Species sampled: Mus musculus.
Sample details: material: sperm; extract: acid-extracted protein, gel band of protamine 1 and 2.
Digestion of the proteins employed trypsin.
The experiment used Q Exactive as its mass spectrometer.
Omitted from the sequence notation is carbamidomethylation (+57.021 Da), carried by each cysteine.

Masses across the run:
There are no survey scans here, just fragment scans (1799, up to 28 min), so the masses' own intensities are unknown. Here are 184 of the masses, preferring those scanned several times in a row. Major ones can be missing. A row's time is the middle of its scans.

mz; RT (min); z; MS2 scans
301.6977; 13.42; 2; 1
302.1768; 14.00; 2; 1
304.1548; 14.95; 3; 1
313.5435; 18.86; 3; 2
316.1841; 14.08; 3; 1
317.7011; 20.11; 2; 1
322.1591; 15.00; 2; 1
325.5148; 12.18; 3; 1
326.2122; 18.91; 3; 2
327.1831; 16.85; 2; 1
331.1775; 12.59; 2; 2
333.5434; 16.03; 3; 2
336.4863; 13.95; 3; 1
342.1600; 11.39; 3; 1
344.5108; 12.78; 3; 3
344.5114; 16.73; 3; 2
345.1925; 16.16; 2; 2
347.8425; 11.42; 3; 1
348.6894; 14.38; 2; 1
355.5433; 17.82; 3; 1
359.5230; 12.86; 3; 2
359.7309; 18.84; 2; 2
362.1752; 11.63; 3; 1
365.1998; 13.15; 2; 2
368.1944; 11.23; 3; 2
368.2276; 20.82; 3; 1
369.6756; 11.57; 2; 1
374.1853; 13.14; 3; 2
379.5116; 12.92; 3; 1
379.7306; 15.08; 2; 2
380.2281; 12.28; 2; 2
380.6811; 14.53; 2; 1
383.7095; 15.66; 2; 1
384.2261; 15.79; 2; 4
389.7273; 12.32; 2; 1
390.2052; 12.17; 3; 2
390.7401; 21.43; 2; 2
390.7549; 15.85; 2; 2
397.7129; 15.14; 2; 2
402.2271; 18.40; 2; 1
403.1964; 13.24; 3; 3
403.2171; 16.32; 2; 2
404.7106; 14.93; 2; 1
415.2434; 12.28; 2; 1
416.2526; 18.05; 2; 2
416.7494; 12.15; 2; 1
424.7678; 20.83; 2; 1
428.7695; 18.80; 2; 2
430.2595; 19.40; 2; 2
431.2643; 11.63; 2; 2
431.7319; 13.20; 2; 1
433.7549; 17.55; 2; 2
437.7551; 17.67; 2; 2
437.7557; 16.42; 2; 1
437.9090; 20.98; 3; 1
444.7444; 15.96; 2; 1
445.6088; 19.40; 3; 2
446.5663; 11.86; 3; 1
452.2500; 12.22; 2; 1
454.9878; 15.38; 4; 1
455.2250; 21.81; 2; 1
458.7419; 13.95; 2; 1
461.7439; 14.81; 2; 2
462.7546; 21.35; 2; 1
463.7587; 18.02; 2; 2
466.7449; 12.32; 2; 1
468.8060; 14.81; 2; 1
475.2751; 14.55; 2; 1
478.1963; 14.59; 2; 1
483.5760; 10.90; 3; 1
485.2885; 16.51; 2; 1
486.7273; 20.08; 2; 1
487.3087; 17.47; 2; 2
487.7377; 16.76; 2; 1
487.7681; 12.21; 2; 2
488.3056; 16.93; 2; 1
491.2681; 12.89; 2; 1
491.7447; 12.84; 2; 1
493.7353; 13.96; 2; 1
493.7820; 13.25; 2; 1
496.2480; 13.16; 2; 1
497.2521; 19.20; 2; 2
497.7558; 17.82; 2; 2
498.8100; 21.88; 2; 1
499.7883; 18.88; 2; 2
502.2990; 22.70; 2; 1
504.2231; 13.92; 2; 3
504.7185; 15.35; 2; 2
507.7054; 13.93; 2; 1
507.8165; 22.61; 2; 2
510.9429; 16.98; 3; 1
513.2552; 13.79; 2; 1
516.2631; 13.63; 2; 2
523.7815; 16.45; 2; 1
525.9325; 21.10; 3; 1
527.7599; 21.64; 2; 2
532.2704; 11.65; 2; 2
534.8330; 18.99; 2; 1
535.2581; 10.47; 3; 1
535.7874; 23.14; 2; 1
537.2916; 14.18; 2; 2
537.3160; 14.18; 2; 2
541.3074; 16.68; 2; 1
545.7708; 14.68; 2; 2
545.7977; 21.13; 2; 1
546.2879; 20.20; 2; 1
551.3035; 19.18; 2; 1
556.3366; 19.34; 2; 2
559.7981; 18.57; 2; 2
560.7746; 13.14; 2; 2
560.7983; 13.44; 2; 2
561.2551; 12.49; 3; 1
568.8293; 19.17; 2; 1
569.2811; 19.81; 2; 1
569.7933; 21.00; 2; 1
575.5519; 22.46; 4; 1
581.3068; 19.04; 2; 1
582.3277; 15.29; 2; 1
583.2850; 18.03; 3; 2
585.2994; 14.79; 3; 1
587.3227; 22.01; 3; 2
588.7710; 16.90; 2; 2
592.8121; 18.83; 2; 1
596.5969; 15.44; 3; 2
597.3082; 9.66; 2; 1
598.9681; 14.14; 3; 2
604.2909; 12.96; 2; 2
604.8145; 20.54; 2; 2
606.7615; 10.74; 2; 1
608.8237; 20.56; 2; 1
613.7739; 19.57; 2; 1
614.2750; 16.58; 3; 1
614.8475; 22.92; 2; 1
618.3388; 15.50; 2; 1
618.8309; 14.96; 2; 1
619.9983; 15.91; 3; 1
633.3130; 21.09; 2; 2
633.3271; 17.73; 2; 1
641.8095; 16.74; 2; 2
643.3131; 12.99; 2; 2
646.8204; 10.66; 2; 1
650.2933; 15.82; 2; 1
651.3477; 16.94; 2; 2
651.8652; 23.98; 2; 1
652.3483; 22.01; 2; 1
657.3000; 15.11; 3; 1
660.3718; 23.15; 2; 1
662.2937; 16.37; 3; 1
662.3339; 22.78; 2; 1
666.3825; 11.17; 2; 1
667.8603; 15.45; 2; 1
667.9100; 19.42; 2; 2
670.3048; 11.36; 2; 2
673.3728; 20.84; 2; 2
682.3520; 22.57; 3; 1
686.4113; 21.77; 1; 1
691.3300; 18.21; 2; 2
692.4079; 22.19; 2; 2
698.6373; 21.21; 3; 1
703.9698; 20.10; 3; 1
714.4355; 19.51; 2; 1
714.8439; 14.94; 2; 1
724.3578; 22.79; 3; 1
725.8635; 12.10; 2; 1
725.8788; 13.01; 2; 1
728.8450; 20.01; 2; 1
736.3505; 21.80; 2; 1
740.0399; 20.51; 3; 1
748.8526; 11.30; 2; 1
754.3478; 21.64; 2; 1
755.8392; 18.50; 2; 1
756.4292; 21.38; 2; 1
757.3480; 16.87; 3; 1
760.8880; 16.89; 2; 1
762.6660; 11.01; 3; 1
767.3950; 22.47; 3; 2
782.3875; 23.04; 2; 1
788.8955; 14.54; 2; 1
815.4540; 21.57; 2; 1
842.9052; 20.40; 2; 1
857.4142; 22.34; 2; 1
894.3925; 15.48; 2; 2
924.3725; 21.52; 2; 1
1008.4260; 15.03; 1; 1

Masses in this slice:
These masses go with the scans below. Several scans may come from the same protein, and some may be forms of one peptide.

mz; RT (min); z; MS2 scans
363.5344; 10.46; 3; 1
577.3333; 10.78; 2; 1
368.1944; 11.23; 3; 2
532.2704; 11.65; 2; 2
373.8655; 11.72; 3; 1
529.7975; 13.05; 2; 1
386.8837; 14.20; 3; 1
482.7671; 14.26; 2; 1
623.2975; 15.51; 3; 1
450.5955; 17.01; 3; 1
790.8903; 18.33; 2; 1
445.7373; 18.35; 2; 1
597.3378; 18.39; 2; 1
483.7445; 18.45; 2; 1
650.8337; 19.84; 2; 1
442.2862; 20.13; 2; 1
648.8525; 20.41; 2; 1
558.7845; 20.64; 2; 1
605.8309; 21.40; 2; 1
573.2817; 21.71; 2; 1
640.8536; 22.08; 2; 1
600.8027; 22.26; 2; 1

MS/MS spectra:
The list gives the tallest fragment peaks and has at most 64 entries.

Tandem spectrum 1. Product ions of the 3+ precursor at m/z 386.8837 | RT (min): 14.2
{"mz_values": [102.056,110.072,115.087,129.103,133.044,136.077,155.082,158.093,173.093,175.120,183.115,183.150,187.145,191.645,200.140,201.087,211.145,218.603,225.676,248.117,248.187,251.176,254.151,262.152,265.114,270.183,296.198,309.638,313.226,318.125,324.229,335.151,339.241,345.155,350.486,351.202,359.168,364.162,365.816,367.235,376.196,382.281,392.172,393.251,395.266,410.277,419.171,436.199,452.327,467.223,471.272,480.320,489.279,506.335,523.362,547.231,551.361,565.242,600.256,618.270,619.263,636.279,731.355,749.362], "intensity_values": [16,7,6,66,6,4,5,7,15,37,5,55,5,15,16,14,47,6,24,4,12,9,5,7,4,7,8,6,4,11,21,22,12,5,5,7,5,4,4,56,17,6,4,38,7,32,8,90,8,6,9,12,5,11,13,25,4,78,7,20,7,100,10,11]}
Proposed sequence: AKPIIAETCR
Probability: 95%
Also possible: none found
Protein: Protein FAM24A (Fam24a, Q8CF27)
Ions assigned: immonium E (102.056), immonium C(cam) (133.044), y1-NH3 (158.093), internal-AE-CO (173.093), y1 (175.120), b2-NH3 (183.115), internal-PI-CO (183.150), b2 (200.140), internal-AE (201.087), internal-PI (211.145), y3++ (218.603), y5-H2O++ (309.638), y2-NH3 (318.125), internal-PII (324.229), y2 (335.151), internal-KPI (339.241), a4 (382.281), b4-NH3 (393.251), internal-PIIA (395.266), b4 (410.277), y3-NH3 (419.171), y3 (436.199), internal-KPII (452.327), b5-NH3 (506.335), b5 (523.362), y4-H2O (547.231), y4 (565.242), y5-H2O (618.270), y5 (636.279), y6-H2O (731.355), y6 (749.362)

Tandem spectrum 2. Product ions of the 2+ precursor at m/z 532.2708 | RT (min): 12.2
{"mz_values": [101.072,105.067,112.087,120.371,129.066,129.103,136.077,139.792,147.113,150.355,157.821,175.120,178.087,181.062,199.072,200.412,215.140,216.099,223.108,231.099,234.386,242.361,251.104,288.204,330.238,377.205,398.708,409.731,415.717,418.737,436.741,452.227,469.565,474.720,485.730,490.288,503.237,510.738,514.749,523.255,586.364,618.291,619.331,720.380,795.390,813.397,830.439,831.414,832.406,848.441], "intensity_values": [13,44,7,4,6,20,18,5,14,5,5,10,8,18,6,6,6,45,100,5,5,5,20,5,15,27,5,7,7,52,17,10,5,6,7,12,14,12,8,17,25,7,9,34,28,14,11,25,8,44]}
Proposed sequence: SQQTEITEK
Probability: 99%
Also possible: none found
Protein: Fibrous sheath CABYR-binding protein (Fscb, A1EGX6)
Ions assigned: immonium Q (101.072), y1-H2O (129.103), y1 (147.113), b2-NH3 (199.072), b2 (216.099), y3 (377.205), y7-H2O++ (415.717), y4 (490.288), y5 (619.331), y6 (720.380), y7-NH3 (831.414), y7 (848.441)

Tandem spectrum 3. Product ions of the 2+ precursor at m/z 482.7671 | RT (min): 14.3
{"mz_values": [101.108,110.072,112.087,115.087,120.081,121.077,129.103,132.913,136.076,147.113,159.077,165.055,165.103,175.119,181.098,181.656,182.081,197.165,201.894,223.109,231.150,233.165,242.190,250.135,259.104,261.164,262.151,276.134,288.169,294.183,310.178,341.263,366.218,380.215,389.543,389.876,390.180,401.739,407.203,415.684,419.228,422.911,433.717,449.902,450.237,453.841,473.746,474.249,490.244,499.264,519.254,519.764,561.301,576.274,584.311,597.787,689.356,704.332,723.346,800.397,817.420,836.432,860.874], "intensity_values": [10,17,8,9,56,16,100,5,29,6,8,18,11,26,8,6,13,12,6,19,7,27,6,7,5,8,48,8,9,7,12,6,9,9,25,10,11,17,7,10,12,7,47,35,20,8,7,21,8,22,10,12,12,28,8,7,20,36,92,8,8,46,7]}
Proposed sequence: KLFGQESR
Probability: 99%
Also possible: none found
Protein: FUN14 domain containing 2B (Fundc2b, Q9D9Q3)
Ions assigned: a1 (101.108), immonium R-NH3 (112.087), immonium F (120.081), y1 (175.119), b2 (242.190), y2 (262.151), prec-NH3++ (474.249), y4 (519.254), y5 (576.274), y6 (723.346), y7 (836.432)

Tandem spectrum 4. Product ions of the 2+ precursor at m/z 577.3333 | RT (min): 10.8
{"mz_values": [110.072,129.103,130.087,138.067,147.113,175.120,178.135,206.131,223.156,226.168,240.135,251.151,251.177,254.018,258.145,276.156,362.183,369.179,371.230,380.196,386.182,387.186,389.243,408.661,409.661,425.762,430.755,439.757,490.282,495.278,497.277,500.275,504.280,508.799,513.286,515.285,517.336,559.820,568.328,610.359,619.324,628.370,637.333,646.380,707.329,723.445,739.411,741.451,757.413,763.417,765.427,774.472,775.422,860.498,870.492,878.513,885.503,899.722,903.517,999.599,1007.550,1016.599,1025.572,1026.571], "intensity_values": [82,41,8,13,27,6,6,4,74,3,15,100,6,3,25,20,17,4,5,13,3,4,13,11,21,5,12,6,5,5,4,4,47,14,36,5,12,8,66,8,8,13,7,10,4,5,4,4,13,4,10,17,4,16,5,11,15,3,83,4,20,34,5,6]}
Proposed sequence: HLEKEKLEK
Probability: 99%
Also possible: none found
Protein: Isoaspartyl peptidase/L-asparaginase (Asrgl1, Q8C0M9)
Ions assigned: immonium H (110.072), y1-H2O (129.103), y1-NH3 (130.087), y1 (147.113), a2 (223.156), b2 (251.151), y2-H2O (258.145), y2 (276.156), b3-H2O (362.183), internal-EKE-H2O (369.179), y3-H2O (371.230), b3 (380.196), internal-EKE (387.186), y3 (389.243), b7-H2O++ (430.755), b7++ (439.757), b4-H2O (490.282), b8-H2O++ (495.278), internal-LEKE (500.275), b8++ (504.280), y8++ (508.799), internal-EKEK (515.285), y4 (517.336), prec-H2O++ (568.328), b5-H2O (619.324), y5-H2O (628.370), b5 (637.333), y5 (646.380), b6 (765.427), y6 (774.472), b7-H2O (860.498), b7 (878.513), y7-H2O (885.503), y7 (903.517), b8 (1007.550), y8 (1016.599)

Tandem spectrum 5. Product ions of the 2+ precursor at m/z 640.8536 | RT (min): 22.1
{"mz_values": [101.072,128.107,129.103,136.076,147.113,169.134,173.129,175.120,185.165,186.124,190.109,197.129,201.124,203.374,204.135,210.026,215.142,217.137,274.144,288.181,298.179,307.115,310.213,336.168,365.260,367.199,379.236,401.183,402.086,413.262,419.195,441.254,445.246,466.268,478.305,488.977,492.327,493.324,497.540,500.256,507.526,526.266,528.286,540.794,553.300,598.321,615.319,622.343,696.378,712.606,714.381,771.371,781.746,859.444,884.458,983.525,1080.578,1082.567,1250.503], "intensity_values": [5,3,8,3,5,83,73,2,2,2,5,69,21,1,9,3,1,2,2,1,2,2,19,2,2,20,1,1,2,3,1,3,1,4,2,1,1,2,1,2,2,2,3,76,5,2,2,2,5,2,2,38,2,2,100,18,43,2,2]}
Proposed sequence: TVPVLMSSVYGK
Probability: 99%
Also possible: none found
Protein: Cilia- and flagella-associated protein 90 (Cfap90, Q9DAR0)
Ions assigned: y1-H2O (129.103), immonium Y (136.076), y1 (147.113), internal-VP-CO (169.134), a2 (173.129), y2-H2O (186.124), internal-VP (197.129), b2 (201.124), y2 (204.135), b3 (298.179), internal-PVL (310.213), y3 (367.199), b4-H2O (379.236), internal-LMSS (419.195), internal-PVLM (441.254), y4 (466.268), internal-PVLMS (528.286), y10++ (540.794), y5 (553.300), internal-PVLMSS (615.319), y7 (771.371), y8 (884.458), y9 (983.525), y10 (1080.578)

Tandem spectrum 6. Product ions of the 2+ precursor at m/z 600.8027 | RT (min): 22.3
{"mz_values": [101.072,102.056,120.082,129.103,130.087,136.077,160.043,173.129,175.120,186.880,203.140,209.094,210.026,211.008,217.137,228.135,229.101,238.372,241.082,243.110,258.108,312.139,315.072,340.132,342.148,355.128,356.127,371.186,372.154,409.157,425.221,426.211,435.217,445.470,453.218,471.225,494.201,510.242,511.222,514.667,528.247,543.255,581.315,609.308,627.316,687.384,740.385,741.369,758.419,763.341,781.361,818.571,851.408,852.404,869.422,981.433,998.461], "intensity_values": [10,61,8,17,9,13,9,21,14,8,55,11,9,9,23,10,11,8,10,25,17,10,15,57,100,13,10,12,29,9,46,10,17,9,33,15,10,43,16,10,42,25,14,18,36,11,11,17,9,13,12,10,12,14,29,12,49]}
Proposed sequence: EPMIGVNQELA
Probability: 99%
Also possible: none found
Protein: Alpha-S1-casein (CSN1S1, P02662, Bos taurus), a common contaminant
Ions assigned: immonium Q (101.072), a1 (102.056), y2 (203.140), b2-H2O (209.094), internal-PM (229.101), internal-NQ (243.110), internal-QE (258.108), b3-H2O (340.132), internal-NQE (372.154), b4-H2O (453.218), b4 (471.225), b5-H2O (510.242), b5 (528.247), b6-H2O (609.308), b6 (627.316), b7 (741.369), b8-H2O (851.408), b8-NH3 (852.404), b8 (869.422), b9-NH3 (981.433), b9 (998.461)

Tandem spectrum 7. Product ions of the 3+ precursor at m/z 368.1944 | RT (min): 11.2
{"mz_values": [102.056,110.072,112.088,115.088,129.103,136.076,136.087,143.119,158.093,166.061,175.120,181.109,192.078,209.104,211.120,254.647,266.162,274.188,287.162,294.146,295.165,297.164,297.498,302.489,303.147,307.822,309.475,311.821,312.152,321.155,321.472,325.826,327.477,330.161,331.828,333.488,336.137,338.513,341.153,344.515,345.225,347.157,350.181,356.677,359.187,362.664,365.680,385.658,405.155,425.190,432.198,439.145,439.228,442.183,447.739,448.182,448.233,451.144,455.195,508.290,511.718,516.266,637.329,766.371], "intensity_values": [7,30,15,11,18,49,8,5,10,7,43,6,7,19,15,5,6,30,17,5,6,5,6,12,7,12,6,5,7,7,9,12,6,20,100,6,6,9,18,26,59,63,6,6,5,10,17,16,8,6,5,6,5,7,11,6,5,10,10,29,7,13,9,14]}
Proposed sequence: AHKEEYAVR
Probability: 99%
Also possible: none found
Protein: Cilia- and flagella-associated protein 77 (Cfap77, A0A087WRI3)
Ions assigned: immonium E (102.056), immonium H (110.072), immonium R-NH3 (112.088), immonium Y (136.076), y1-NH3 (158.093), y1 (175.120), a2 (181.109), b2 (209.104), y4++ (254.647), y2 (274.188), y8+++ (344.515), y3 (345.225), y7-NH3++ (439.228), y7++ (447.739), b4-H2O (448.233), y4 (508.290), y8++ (516.266), y5 (637.329), y6 (766.371)

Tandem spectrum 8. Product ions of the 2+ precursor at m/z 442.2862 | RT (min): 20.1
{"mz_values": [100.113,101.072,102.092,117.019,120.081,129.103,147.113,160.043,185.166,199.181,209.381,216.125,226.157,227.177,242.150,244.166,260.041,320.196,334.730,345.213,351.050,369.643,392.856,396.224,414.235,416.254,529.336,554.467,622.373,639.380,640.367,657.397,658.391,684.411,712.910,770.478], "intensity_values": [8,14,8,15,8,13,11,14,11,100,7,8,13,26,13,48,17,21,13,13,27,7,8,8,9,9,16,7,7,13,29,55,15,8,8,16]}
Proposed sequence: LLQLATPK
Probability: 99%
Also possible: none found
Protein: Sperm microtubule associated protein 2 (Spmap2, Q9JMB1)
Ions assigned: immonium Q (101.072), y1-H2O (129.103), y1 (147.113), a2 (199.181), y2-H2O (226.157), b2 (227.177), internal-LQ (242.150), y2 (244.166), y6-H2O++ (320.196), y3 (345.213), internal-QLAT (414.235), y4 (416.254), y5 (529.336), y6-H2O (639.380), y6-NH3 (640.367), y6 (657.397), y7 (770.478)

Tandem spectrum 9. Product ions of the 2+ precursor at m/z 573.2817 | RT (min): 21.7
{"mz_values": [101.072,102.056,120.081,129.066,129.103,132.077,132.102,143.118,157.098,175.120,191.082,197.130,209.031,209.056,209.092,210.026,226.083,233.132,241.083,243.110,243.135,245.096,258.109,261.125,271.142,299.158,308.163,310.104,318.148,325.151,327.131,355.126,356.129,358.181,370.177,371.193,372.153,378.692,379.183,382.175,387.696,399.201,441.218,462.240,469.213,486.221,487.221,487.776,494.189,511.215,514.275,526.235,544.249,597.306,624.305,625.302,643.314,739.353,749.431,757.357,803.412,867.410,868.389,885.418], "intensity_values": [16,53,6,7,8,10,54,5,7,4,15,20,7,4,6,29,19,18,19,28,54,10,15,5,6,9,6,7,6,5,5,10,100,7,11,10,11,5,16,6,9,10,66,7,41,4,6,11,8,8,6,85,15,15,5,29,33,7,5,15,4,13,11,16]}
Proposed sequence: EPM(ox)IGVNQEL
Probability: 99%
Also possible: none found
Protein: Alpha-S1-casein (CSN1S1, P02662, Bos taurus), a common contaminant
Ions assigned: immonium Q (101.072), a1 (102.056), internal-GV-CO (129.103), y1 (132.102), internal-GV (157.098), b2-H2O (209.092), internal-NQ (243.110), y2-H2O (243.135), internal-PM(ox) (245.096), internal-QE (258.109), internal-GVN (271.142), internal-M(ox)IG (318.148), b3-H2O (356.129), internal-PM(ox)I (358.181), y3-H2O (371.193), internal-NQE (372.153), internal-GVNQ (399.201), b4-H2O (469.213), y4-NH3 (486.221), b4 (487.221), internal-PM(ox)IGV (514.275), b5-H2O (526.235), b5 (544.249), b6-H2O (625.302), b6 (643.314), b7-H2O (739.353), b7 (757.357), b8-H2O (867.410), b8-NH3 (868.389), b8 (885.418)

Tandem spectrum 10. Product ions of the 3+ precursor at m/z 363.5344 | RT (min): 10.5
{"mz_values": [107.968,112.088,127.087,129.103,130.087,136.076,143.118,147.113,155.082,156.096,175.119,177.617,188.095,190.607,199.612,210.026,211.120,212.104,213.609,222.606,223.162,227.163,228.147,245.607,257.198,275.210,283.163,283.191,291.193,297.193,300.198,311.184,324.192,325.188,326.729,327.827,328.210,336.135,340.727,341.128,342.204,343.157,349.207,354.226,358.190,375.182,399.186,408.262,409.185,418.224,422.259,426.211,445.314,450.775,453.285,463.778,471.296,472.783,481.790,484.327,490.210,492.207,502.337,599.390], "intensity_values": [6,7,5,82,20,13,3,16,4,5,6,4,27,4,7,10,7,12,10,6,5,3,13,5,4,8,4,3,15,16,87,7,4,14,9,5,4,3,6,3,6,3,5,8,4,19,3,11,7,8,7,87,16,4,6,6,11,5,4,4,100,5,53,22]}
Proposed sequence: RAM(ox)DPGGLKK
Probability: 90%
Also possible: none found
Protein: Cilia- and flagella-associated protein 90 (Cfap90, Q9DAR0)
Ions assigned: immonium R-NH3 (112.088), internal-PG-CO (127.087), y1-H2O (129.103), y1-NH3 (130.087), y1 (147.113), internal-PG (155.082), b3++ (188.095), b2-NH3 (211.120), internal-PGG (212.104), y4++ (223.162), b2 (228.147), b4++ (245.607), y2-H2O (257.198), y2 (275.210), y6++ (300.198), b3-CH4SO (311.184), internal-PGGL (325.188), prec-CH4SO+++ (342.204), b3 (375.182), b8-NH3++ (399.186), b4-CH4SO (426.211), y4 (445.314), internal-PGGLK (453.285), b4 (490.210), y5 (502.337), y6 (599.390)

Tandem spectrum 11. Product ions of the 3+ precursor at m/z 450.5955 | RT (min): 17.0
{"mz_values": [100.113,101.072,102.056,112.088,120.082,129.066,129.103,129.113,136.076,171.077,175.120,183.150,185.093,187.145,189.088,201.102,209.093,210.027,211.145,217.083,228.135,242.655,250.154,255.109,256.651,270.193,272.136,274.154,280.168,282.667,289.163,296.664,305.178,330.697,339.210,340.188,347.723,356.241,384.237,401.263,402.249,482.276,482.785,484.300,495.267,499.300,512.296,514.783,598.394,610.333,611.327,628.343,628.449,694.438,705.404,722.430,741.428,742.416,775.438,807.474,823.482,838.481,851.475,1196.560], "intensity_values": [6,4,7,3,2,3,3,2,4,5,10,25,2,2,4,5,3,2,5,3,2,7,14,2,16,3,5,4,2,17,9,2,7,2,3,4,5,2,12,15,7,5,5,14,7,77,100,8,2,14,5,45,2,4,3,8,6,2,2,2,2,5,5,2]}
Proposed sequence: RINQPIEPLNR
Probability: 99%
Also possible: none found
Protein: Cilia- and flagella-associated protein 90 (Cfap90, Q9DAR0)
Ions assigned: immonium Q (101.072), immonium E (102.056), immonium R-NH3 (112.088), a1 (129.113), y1 (175.120), internal-PI-CO (183.150), internal-PI (211.145), internal-IN (228.135), y4++ (250.154), b4++ (256.651), b2 (270.193), y2-NH3 (272.136), y2 (289.163), b5-NH3++ (296.664), b5++ (305.178), internal-PIE (340.188), a3 (356.241), b3 (384.237), y3 (402.249), y4-NH3 (482.276), a4 (484.300), b4-NH3 (495.267), y4 (499.300), b4 (512.296), y5-H2O (610.333), y5 (628.343), a6 (694.438), b6-NH3 (705.404), b6 (722.430), y6 (741.428), a7 (823.482), y7 (838.481), b7 (851.475)

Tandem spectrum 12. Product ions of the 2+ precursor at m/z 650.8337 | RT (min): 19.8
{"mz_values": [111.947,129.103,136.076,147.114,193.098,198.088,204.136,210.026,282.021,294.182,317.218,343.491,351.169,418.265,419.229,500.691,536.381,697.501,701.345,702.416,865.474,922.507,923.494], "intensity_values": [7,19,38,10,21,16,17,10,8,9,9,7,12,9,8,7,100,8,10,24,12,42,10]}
Proposed sequence: GTGYGYANVTIGK
Probability: 99%
Also possible: none found
Protein: Cilia-and flagella-associated protein 96 (Cfap96, Q3U1D9)
Ions assigned: y1-H2O (129.103), immonium Y (136.076), y1 (147.114), b3-H2O (198.088), y2 (204.136), y3 (317.218), y4 (418.265), y7 (702.416), y8 (865.474), y9 (922.507)

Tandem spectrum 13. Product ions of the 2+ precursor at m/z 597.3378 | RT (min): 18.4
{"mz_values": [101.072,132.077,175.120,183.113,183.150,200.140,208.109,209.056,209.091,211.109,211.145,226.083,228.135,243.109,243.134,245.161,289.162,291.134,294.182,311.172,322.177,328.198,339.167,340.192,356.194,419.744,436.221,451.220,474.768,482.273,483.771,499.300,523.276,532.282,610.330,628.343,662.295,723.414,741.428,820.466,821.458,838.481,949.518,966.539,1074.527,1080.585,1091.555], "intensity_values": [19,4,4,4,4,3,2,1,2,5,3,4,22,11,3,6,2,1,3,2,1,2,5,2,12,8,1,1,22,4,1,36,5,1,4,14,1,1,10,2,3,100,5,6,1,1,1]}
Relative to scan 11, the neutral mass is about 156.10 Da lighter. Shared peaks include that scan's y1, y2, y4, y5, y6 and y7. Shifted by that mass: that scan's b3 to 228.135 (b2 here), b4 to 356.194 (b3 here).
Proposed sequence: INQPIEPLNR
Probability: 99%
Also possible: none found
Protein: Cilia- and flagella-associated protein 90 (Cfap90, Q9DAR0)
Ions assigned: immonium Q (101.072), y1 (175.120), internal-PI-CO (183.150), a2 (200.140), b2-NH3 (211.109), internal-PI (211.145), b2 (228.135), internal-NQ (243.109), internal-IE (243.134), y2 (289.162), a3 (328.198), b3-NH3 (339.167), b3 (356.194), y7++ (419.744), b4-NH3 (436.221), y8-H2O++ (474.768), y4-NH3 (482.273), y8++ (483.771), y4 (499.300), y9-NH3++ (532.282), y5-H2O (610.330), y5 (628.343), y6-H2O (723.414), y6 (741.428), y7-H2O (820.466), y7-NH3 (821.458), y7 (838.481), y8-NH3 (949.518), y8 (966.539), y9 (1080.585)

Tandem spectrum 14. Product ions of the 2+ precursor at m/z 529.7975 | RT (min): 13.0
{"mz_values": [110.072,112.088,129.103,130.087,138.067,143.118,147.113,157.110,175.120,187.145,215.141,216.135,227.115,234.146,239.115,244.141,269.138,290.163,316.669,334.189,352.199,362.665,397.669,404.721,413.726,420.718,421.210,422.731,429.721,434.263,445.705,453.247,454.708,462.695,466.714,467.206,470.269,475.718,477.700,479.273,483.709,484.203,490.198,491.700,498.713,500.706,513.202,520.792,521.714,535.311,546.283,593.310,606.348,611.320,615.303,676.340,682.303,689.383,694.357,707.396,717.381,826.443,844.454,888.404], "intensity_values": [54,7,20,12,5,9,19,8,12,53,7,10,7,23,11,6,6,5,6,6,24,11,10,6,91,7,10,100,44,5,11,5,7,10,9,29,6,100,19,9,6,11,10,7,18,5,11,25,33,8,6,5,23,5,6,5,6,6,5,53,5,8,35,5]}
Proposed sequence: TLHTATSLSK
Probability: 99%
Also possible: none found
Protein: Piercer of microtubule wall 2 protein (Pierce2, V9GXK1)
Ions assigned: immonium H (110.072), y1-H2O (129.103), y1-NH3 (130.087), y1 (147.113), a2 (187.145), b2 (215.141), y2-H2O (216.135), y2 (234.146), internal-HT (239.115), b3-H2O (334.189), b3 (352.199), y8-H2O++ (413.726), y8++ (422.731), y4 (434.263), b4 (453.247), y9-H2O++ (470.269), y9++ (479.273), prec-H2O++ (520.792), y5 (535.311), y6 (606.348), y7-H2O (689.383), b7-H2O (694.357), y7 (707.396), y8-H2O (826.443), y8 (844.454)

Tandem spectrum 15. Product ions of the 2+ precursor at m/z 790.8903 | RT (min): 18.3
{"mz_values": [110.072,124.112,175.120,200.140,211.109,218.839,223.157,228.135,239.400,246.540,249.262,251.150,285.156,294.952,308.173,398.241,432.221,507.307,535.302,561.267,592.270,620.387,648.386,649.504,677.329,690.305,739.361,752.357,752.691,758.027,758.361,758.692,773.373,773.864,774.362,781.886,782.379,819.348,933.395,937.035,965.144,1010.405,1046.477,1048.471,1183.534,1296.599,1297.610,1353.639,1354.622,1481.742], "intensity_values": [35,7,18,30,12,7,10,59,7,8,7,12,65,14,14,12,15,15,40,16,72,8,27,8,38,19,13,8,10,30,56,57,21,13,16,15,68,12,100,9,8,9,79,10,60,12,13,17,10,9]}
Proposed sequence: NLGLHINEEEQER
Probability: 99%
Also possible: none found
Protein: Cilia- and flagella-associated protein 90 (Cfap90, Q9DAR0)
Ions assigned: immonium H (110.072), y1 (175.120), a2 (200.140), b2-NH3 (211.109), internal-LH-CO (223.157), b2 (228.135), internal-LH (251.150), b3 (285.156), internal-GLH (308.173), b4 (398.241), y3 (432.221), a5 (507.307), b5 (535.302), y4 (561.267), y9++ (592.270), a6 (620.387), b6 (648.386), y11++ (677.329), y5 (690.305), prec-H2O++ (781.886), prec-NH3++ (782.379), y6 (819.348), y7 (933.395), y8 (1046.477), y9 (1183.534), y11 (1353.639)

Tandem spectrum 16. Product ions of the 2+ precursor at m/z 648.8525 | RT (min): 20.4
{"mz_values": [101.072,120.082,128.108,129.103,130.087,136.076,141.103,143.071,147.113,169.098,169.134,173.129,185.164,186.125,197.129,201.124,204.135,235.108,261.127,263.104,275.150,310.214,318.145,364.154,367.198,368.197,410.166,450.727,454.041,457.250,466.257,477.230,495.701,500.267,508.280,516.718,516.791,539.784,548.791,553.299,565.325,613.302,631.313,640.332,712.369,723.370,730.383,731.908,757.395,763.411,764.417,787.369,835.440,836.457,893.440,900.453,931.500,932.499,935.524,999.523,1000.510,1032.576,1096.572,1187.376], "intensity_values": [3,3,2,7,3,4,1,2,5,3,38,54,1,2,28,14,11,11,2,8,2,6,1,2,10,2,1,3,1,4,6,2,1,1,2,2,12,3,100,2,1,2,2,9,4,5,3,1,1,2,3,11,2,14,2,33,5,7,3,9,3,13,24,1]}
Relative to scan 5, the neutral mass is about 16.00 Da heavier. Recurring here: that scan's b2, y1, y2, y3 and y5. Moved by the same mass, divided by the ion's charge: scan 5's y7 to 787.369, y8 to 900.453, y9 to 999.523, y10 to 1096.572, y10++ to 548.791.
Proposed sequence: TVPVLM(ox)SSVYGK
Probability: 99%
Also possible: none found
Protein: Cilia- and flagella-associated protein 90 (Cfap90, Q9DAR0)
Ions assigned: y1-H2O (129.103), y1-NH3 (130.087), immonium Y (136.076), y1 (147.113), internal-VP-CO (169.134), a2 (173.129), y2-H2O (186.125), internal-VP (197.129), b2 (201.124), y2 (204.135), internal-LM(ox) (261.127), internal-PVL (310.214), y3 (367.198), y8++ (450.727), internal-PVLM(ox) (457.250), y9++ (500.267), y10-CH4SO++ (516.791), y10-H2O++ (539.784), y10++ (548.791), y5 (553.299), internal-PVLM(ox)SS (631.313), y6 (640.332), y7-CH4SO (723.370), y7 (787.369), y8-CH4SO (836.457), y8 (900.453), y9-CH4SO (935.524), y9 (999.523), y10-CH4SO (1032.576), y10 (1096.572)

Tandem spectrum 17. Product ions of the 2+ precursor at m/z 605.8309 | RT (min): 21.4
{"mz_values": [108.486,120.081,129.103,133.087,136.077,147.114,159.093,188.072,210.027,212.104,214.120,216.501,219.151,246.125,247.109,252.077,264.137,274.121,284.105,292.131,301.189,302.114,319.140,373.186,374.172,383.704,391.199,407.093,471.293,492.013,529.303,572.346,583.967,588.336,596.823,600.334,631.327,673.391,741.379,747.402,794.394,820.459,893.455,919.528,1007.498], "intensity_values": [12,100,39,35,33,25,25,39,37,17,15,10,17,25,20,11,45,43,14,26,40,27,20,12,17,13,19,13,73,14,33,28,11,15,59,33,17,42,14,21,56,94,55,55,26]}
Proposed sequence: QYVFTTPNIK
Probability: 99%
Also possible: none found
Protein: Equatorin (Eqtn, Q9D9V2)
Ions assigned: immonium F (120.081), y1-H2O (129.103), immonium Y (136.077), y1 (147.114), internal-PN (212.104), a2 (264.137), b2-H2O (274.121), b2 (292.131), b3-H2O (373.186), b3-NH3 (374.172), b3 (391.199), y4 (471.293), y5 (572.346), prec-H2O++ (596.823), y6 (673.391), y7 (820.459), y8 (919.528)

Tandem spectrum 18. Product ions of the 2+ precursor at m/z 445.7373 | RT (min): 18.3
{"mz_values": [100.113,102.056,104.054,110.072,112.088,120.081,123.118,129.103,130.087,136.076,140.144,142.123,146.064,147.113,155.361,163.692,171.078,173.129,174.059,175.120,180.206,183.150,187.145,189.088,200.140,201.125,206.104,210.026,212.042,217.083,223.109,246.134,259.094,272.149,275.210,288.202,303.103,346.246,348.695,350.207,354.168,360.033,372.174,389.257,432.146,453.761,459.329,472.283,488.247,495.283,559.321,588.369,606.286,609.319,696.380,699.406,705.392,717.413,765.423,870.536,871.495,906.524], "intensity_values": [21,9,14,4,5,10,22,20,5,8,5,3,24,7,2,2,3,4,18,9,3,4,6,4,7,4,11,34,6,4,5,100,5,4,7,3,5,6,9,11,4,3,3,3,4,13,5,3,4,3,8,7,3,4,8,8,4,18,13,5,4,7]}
Proposed sequence: (ac)-MEELAKK
Probability: 95%
Also possible: none found
Protein: Cilia- and flagella-associated protein 90 (Cfap90, Q9DAR0)
Ions assigned: immonium E (102.056), immonium M (104.054), y1-H2O (129.103), y1-NH3 (130.087), a1 (146.064), y1 (147.113), b1 (174.059), y2 (275.210), b2 (303.103), y3 (346.246), y6-H2O++ (350.207), b3 (432.146), y4 (459.329), y5 (588.369), y6-H2O (699.406), y6 (717.413)

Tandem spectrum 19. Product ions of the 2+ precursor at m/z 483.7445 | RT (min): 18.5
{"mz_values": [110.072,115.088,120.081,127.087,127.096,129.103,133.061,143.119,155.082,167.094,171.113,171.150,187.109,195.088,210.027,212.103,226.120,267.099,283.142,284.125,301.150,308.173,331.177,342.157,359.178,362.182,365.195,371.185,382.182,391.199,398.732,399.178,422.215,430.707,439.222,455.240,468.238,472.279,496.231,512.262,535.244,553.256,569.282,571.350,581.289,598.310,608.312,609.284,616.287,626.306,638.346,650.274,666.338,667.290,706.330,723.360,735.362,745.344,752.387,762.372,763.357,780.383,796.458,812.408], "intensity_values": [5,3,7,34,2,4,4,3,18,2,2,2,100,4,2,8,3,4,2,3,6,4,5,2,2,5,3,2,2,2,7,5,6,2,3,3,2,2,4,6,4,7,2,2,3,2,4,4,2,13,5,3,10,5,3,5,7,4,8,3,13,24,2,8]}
Proposed sequence: GPGFGHINPA
Probability: 99%
Also possible: none found
Protein: Cilia- and flagella-associated protein 90 (Cfap90, Q9DAR0)
Ions assigned: immonium H (110.072), immonium F (120.081), a2 (127.087), b2 (155.082), internal-GH-CO (167.094), y2 (187.109), internal-GH (195.088), b3 (212.103), y3-H2O (283.142), y3-NH3 (284.125), y3 (301.150), internal-GHI (308.173), a4 (331.177), internal-FGH (342.157), b4 (359.178), internal-HIN (365.195), b8-NH3++ (382.182), internal-GFGH (399.178), internal-GHIN (422.215), b9-NH3++ (430.707), b9++ (439.222), y9++ (455.240), internal-PGFGH (496.231), b6-H2O (535.244), b6 (553.256), y6 (608.312), a7 (638.346), b7 (666.338), a8 (752.387), b8-H2O (762.372), b8-NH3 (763.357), b8 (780.383), y8 (812.408)

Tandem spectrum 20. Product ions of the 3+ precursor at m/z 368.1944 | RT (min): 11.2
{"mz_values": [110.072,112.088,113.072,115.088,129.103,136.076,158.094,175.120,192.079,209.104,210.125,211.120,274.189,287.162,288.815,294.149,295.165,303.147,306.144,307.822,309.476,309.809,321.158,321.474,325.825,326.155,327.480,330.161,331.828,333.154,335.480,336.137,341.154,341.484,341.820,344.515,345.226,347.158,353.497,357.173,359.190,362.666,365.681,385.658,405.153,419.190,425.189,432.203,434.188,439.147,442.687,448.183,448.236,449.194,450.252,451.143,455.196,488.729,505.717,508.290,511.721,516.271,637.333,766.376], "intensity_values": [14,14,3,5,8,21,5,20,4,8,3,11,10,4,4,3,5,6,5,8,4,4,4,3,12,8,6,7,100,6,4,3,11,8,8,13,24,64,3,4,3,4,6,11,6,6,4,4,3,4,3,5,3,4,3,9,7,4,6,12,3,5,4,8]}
The same precursor as scan 7 and at about the same time. Recurring here: that scan's y1, y2, y3, y4, y5, y6, y8++ and y8+++.
Proposed sequence: AHKEEYAVR
Probability: 99%
Also possible: none found
Protein: Cilia- and flagella-associated protein 77 (Cfap77, A0A087WRI3)
Ions assigned: immonium H (110.072), immonium R-NH3 (112.088), immonium Y (136.076), y1-NH3 (158.094), y1 (175.120), b2 (209.104), y2 (274.189), y8+++ (344.515), y3 (345.226), b4-H2O (448.236), y4 (508.290), y8++ (516.271), y5 (637.333), y6 (766.376)

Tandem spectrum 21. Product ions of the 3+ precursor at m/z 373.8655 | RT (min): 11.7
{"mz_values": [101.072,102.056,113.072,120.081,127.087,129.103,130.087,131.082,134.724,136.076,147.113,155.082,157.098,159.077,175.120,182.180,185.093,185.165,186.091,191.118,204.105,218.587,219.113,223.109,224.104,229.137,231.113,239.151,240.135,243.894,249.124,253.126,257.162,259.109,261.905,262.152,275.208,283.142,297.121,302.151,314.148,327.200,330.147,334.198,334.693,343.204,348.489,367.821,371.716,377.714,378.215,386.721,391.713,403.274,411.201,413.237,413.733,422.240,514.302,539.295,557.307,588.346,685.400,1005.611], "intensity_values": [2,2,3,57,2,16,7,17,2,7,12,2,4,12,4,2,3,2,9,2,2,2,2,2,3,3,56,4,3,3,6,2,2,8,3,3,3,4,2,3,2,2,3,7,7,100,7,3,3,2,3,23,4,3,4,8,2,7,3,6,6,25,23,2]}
Proposed sequence: EFASPGQQKK
Probability: 99%
Also possible: none found
Protein: Voltage-gated monoatomic cation channel TMEM109 (Tmem109, Q3UBX0)
Ions assigned: immonium Q (101.072), a1 (102.056), immonium F (120.081), internal-PG-CO (127.087), y1-H2O (129.103), y1-NH3 (130.087), internal-AS-CO (131.082), y1 (147.113), internal-PG (155.082), internal-SP-CO (157.098), internal-AS (159.077), internal-SP (185.093), internal-FA-CO (191.118), internal-FA (219.113), a2 (249.124), internal-QK (257.162), b2-H2O (259.109), y2 (275.208), internal-PGQ (283.142), internal-GQQ (314.148), b3-H2O (330.147), y6-NH3++ (334.693), y6++ (343.204), y7-H2O++ (377.714), y7++ (386.721), internal-PGQQ (411.201), y8-H2O++ (413.237), y8++ (422.240), y4-NH3 (514.302), internal-PGQQK (539.295), y5 (588.346), y6 (685.400)

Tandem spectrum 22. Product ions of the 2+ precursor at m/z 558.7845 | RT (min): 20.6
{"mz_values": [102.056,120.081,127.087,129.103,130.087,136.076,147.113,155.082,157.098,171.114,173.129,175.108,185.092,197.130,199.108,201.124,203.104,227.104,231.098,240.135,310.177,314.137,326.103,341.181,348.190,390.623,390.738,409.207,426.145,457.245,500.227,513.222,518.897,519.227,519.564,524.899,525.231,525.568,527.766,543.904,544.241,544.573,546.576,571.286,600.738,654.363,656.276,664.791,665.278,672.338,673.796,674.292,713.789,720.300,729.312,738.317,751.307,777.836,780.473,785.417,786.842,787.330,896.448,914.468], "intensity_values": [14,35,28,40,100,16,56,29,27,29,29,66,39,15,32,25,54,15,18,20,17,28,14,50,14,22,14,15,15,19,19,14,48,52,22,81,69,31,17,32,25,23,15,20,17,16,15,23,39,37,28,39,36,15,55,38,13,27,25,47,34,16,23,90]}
Proposed sequence: TTELTNFYK
Probability: 99%
Also possible: none found
Protein: Ciliary microtubule inner protein 2C (Cimip2c, Q9DAS2)
Ions assigned: immonium E (102.056), immonium F (120.081), y1-H2O (129.103), y1-NH3 (130.087), immonium Y (136.076), y1 (147.113), a2 (175.108), b2-H2O (185.092), b2 (203.104), y2 (310.177), b3-H2O (314.137), y3 (457.245), y4 (571.286), y5 (672.338), y6 (785.417), y7-H2O (896.448), y7 (914.468)

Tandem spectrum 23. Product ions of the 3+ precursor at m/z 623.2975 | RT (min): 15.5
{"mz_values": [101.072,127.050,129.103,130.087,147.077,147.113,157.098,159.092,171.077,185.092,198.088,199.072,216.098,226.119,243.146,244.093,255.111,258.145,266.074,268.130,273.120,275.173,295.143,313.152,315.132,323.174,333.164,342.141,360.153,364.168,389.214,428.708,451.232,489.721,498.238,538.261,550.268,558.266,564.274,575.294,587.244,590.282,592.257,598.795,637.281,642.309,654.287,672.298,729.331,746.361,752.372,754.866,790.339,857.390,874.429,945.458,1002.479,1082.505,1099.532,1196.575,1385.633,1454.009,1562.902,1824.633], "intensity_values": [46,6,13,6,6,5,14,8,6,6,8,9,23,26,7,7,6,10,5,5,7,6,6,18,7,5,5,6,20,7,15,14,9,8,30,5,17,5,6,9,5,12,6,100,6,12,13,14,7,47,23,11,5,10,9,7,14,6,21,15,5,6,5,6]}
Proposed sequence: GSQSPQSPPGAQGNWNQK
Probability: 99%
Also possible: none found
Protein: Sperm mitochondrial-associated cysteine-rich protein (Smcp, P15265)
Ions assigned: immonium Q (101.072), b2-H2O (127.050), y1-H2O (129.103), y1-NH3 (130.087), y1 (147.113), internal-SP-CO (157.098), immonium W (159.092), internal-SP (185.092), internal-SQ-H2O (198.088), internal-SQ (216.098), internal-PQ (226.119), b3-H2O (255.111), y2-NH3 (258.145), b3 (273.120), y2 (275.173), internal-QSP-H2O (295.143), internal-QSP (313.152), internal-PPGA (323.174), b4-H2O (342.141), b4 (360.153), y3 (389.214), internal-PPGAQ (451.232), y10++ (550.268), y4-NH3 (558.266), y4 (575.294), y11-NH3++ (590.282), y11++ (598.795), y12++ (642.309), b7-H2O (654.287), b7 (672.298), y6-NH3 (729.331), y6 (746.361), y14++ (754.866), y7-NH3 (857.390), y7 (874.429), y8 (945.458), y9 (1002.479), y10-NH3 (1082.505), y10 (1099.532), y11 (1196.575)

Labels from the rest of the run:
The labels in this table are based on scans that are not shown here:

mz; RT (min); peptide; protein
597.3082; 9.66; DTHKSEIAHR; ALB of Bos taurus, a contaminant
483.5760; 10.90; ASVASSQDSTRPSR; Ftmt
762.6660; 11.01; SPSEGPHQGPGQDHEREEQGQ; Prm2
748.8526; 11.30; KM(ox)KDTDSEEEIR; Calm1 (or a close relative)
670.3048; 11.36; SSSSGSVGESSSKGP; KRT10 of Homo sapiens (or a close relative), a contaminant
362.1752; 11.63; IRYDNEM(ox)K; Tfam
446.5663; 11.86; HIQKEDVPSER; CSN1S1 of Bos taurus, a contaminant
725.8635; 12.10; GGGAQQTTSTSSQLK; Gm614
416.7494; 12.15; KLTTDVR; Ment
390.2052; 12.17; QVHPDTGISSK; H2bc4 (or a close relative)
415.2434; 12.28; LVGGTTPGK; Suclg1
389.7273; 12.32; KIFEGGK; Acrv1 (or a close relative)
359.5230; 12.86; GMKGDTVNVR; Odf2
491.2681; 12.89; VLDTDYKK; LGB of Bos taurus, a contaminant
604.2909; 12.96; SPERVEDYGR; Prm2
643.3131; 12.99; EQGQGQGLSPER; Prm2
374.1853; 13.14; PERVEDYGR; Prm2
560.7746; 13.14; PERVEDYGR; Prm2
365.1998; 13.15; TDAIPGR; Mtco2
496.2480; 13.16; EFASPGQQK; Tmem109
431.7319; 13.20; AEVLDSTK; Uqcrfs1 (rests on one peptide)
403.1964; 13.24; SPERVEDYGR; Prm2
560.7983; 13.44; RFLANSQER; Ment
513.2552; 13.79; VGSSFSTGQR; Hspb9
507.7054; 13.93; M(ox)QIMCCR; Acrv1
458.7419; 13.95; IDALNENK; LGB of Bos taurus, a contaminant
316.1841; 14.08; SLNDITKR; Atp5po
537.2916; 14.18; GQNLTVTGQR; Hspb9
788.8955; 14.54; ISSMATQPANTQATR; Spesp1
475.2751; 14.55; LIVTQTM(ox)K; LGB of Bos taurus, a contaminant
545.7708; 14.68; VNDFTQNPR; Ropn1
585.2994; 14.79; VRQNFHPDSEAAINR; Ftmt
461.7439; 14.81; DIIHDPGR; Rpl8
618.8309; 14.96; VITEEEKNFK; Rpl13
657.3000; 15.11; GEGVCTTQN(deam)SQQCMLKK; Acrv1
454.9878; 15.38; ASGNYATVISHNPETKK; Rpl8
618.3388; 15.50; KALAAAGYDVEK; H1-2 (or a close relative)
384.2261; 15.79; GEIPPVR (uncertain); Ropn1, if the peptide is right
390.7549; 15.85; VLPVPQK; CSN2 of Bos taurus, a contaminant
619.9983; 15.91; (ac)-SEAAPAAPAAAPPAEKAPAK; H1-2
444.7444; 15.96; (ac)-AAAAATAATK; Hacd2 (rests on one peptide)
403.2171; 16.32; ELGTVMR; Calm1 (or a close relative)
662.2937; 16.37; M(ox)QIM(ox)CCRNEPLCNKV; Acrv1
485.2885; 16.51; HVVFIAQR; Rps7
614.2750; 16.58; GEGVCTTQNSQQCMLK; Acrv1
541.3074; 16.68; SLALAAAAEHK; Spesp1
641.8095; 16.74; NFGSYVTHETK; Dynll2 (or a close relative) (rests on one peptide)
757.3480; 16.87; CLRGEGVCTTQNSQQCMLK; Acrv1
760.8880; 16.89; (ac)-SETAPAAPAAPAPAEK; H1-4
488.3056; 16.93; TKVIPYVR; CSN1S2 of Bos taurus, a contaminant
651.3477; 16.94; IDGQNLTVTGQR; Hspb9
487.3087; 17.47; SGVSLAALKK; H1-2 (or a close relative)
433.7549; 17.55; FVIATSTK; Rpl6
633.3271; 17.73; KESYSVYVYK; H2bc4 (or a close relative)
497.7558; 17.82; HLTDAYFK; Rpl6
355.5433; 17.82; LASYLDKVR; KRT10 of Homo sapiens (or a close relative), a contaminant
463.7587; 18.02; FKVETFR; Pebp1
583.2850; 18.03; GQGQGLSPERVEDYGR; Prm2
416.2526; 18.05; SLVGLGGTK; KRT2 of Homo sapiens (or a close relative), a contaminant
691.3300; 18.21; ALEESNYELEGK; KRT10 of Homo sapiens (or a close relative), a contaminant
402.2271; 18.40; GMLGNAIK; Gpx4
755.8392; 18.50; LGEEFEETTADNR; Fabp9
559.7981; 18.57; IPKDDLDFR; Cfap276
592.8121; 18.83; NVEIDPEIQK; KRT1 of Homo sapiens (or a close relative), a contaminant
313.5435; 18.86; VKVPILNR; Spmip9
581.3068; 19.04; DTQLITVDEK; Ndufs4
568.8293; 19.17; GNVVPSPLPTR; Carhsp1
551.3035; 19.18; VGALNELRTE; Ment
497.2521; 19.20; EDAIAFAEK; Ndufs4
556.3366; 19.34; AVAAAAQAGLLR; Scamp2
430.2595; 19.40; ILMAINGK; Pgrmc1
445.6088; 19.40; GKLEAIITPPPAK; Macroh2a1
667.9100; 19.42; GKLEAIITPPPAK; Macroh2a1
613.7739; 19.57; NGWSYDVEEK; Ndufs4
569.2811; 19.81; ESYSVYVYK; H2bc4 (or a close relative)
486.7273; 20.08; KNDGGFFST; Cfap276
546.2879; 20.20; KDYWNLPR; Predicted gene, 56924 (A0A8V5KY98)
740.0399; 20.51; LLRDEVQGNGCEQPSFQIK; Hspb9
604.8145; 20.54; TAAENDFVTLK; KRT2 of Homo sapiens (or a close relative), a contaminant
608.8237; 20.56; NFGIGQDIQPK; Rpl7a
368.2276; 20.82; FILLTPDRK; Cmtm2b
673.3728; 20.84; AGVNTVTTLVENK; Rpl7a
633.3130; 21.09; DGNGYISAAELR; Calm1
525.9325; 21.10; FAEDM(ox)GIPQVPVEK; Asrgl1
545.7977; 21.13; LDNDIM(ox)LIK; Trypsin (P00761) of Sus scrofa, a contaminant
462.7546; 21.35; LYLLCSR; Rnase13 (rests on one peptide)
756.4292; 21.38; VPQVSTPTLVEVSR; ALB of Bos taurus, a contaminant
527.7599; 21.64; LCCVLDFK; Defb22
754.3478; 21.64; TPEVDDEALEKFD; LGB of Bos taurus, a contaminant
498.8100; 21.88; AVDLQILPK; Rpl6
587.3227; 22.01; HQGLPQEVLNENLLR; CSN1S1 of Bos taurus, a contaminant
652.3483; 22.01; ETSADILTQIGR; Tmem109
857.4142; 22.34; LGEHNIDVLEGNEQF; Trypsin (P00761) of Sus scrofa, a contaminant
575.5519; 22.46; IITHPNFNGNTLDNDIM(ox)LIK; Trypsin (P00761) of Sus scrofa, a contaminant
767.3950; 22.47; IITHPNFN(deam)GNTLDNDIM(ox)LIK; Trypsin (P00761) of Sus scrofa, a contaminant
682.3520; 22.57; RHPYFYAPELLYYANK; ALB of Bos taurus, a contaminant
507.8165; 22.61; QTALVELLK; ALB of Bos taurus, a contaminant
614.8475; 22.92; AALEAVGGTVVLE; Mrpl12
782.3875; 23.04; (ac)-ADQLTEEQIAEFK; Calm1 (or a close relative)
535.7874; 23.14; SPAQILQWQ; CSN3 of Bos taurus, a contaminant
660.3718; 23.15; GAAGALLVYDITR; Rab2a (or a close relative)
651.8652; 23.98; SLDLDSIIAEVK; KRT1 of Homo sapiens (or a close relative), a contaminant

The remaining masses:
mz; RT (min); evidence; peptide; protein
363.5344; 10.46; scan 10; RAM(ox)DPGGLKK; Cfap90
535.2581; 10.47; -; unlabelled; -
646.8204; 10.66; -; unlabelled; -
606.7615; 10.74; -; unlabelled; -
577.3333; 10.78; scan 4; HLEKEKLEK; Asrgl1
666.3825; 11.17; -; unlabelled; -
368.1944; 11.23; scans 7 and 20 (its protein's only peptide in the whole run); AHKEEYAVR; Cfap77 (rests on one peptide)
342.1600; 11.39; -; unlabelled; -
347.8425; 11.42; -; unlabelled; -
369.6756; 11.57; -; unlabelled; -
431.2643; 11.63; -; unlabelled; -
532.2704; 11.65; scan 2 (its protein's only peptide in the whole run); SQQTEITEK; Fscb (rests on one peptide)
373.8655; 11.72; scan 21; EFASPGQQKK; Tmem109
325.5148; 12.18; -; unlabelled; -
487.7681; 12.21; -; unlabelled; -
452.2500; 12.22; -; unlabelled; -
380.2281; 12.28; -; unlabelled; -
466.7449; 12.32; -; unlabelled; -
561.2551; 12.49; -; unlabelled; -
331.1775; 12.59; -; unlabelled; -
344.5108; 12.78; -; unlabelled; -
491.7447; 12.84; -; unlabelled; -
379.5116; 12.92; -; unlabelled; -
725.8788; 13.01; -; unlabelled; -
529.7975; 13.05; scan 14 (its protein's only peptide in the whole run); TLHTATSLSK; Pierce2 (rests on one peptide)
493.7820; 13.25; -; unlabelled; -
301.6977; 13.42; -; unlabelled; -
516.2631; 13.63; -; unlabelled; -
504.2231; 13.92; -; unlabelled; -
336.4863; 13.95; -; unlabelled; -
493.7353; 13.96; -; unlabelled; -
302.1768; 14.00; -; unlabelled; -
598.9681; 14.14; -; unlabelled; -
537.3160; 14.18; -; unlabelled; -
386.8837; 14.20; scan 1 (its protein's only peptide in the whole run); AKPIIAETCR; Fam24a (rests on one peptide)
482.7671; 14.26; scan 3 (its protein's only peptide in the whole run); KLFGQESR; Fundc2b (rests on one peptide)
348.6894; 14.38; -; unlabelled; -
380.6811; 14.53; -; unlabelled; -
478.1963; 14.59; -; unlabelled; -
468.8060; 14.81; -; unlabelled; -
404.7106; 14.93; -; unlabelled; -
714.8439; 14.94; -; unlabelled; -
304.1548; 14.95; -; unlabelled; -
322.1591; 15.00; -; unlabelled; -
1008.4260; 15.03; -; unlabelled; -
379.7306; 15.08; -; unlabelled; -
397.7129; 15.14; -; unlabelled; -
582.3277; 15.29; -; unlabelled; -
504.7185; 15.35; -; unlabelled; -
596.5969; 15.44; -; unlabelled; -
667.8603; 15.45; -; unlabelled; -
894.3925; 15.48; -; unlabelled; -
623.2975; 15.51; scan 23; GSQSPQSPPGAQGNWNQK; Smcp
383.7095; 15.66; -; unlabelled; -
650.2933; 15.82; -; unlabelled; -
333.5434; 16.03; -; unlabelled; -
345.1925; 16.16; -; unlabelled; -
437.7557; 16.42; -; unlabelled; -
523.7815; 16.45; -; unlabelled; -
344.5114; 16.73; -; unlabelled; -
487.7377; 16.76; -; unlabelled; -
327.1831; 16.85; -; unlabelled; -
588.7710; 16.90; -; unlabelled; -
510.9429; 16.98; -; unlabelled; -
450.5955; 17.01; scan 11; RINQPIEPLNR; Cfap90
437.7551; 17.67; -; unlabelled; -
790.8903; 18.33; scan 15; NLGLHINEEEQER; Cfap90
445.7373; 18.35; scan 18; (ac)-MEELAKK; Cfap90
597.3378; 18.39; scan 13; INQPIEPLNR; Cfap90
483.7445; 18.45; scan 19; GPGFGHINPA; Cfap90
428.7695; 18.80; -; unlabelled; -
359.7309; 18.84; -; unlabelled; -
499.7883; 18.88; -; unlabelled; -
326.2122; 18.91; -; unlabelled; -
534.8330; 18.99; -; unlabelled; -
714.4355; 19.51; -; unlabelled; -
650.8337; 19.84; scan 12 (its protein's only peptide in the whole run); GTGYGYANVTIGK; Cfap96 (rests on one peptide)
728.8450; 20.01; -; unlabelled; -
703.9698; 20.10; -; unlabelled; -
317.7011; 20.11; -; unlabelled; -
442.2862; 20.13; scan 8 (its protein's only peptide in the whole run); LLQLATPK; Spmap2 (rests on one peptide)
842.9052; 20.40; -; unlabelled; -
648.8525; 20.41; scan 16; TVPVLM(ox)SSVYGK; Cfap90
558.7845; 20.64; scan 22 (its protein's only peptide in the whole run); TTELTNFYK; Cimip2c (rests on one peptide)
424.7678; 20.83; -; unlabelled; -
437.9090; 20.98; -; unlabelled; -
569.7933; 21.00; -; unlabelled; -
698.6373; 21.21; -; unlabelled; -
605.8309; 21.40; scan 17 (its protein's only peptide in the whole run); QYVFTTPNIK; Eqtn (rests on one peptide)
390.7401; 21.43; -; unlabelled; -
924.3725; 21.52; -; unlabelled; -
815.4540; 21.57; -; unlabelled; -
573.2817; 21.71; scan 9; EPM(ox)IGVNQEL; CSN1S1 of Bos taurus, a contaminant
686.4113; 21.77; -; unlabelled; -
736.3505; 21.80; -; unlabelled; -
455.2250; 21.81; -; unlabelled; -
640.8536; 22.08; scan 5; TVPVLMSSVYGK; Cfap90
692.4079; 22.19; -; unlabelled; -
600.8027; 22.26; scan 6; EPMIGVNQELA; CSN1S1 of Bos taurus, a contaminant
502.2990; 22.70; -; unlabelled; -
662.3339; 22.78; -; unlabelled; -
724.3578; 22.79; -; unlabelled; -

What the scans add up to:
- Scans 5, 10, 11, 13, 15, 16, 18 and 19: 7 peptides of Cilia- and flagella-associated protein 90 (Cfap90, Q9DAR0). These scans cover residues 1-7, 10-19, 115-150 and 173-182 of its 182 residues.
- Scans 6 and 9: 2 peptides of Alpha-S1-casein (CSN1S1, P02662, Bos taurus), a common contaminant. These scans cover residues 148-158 of its 214 residues.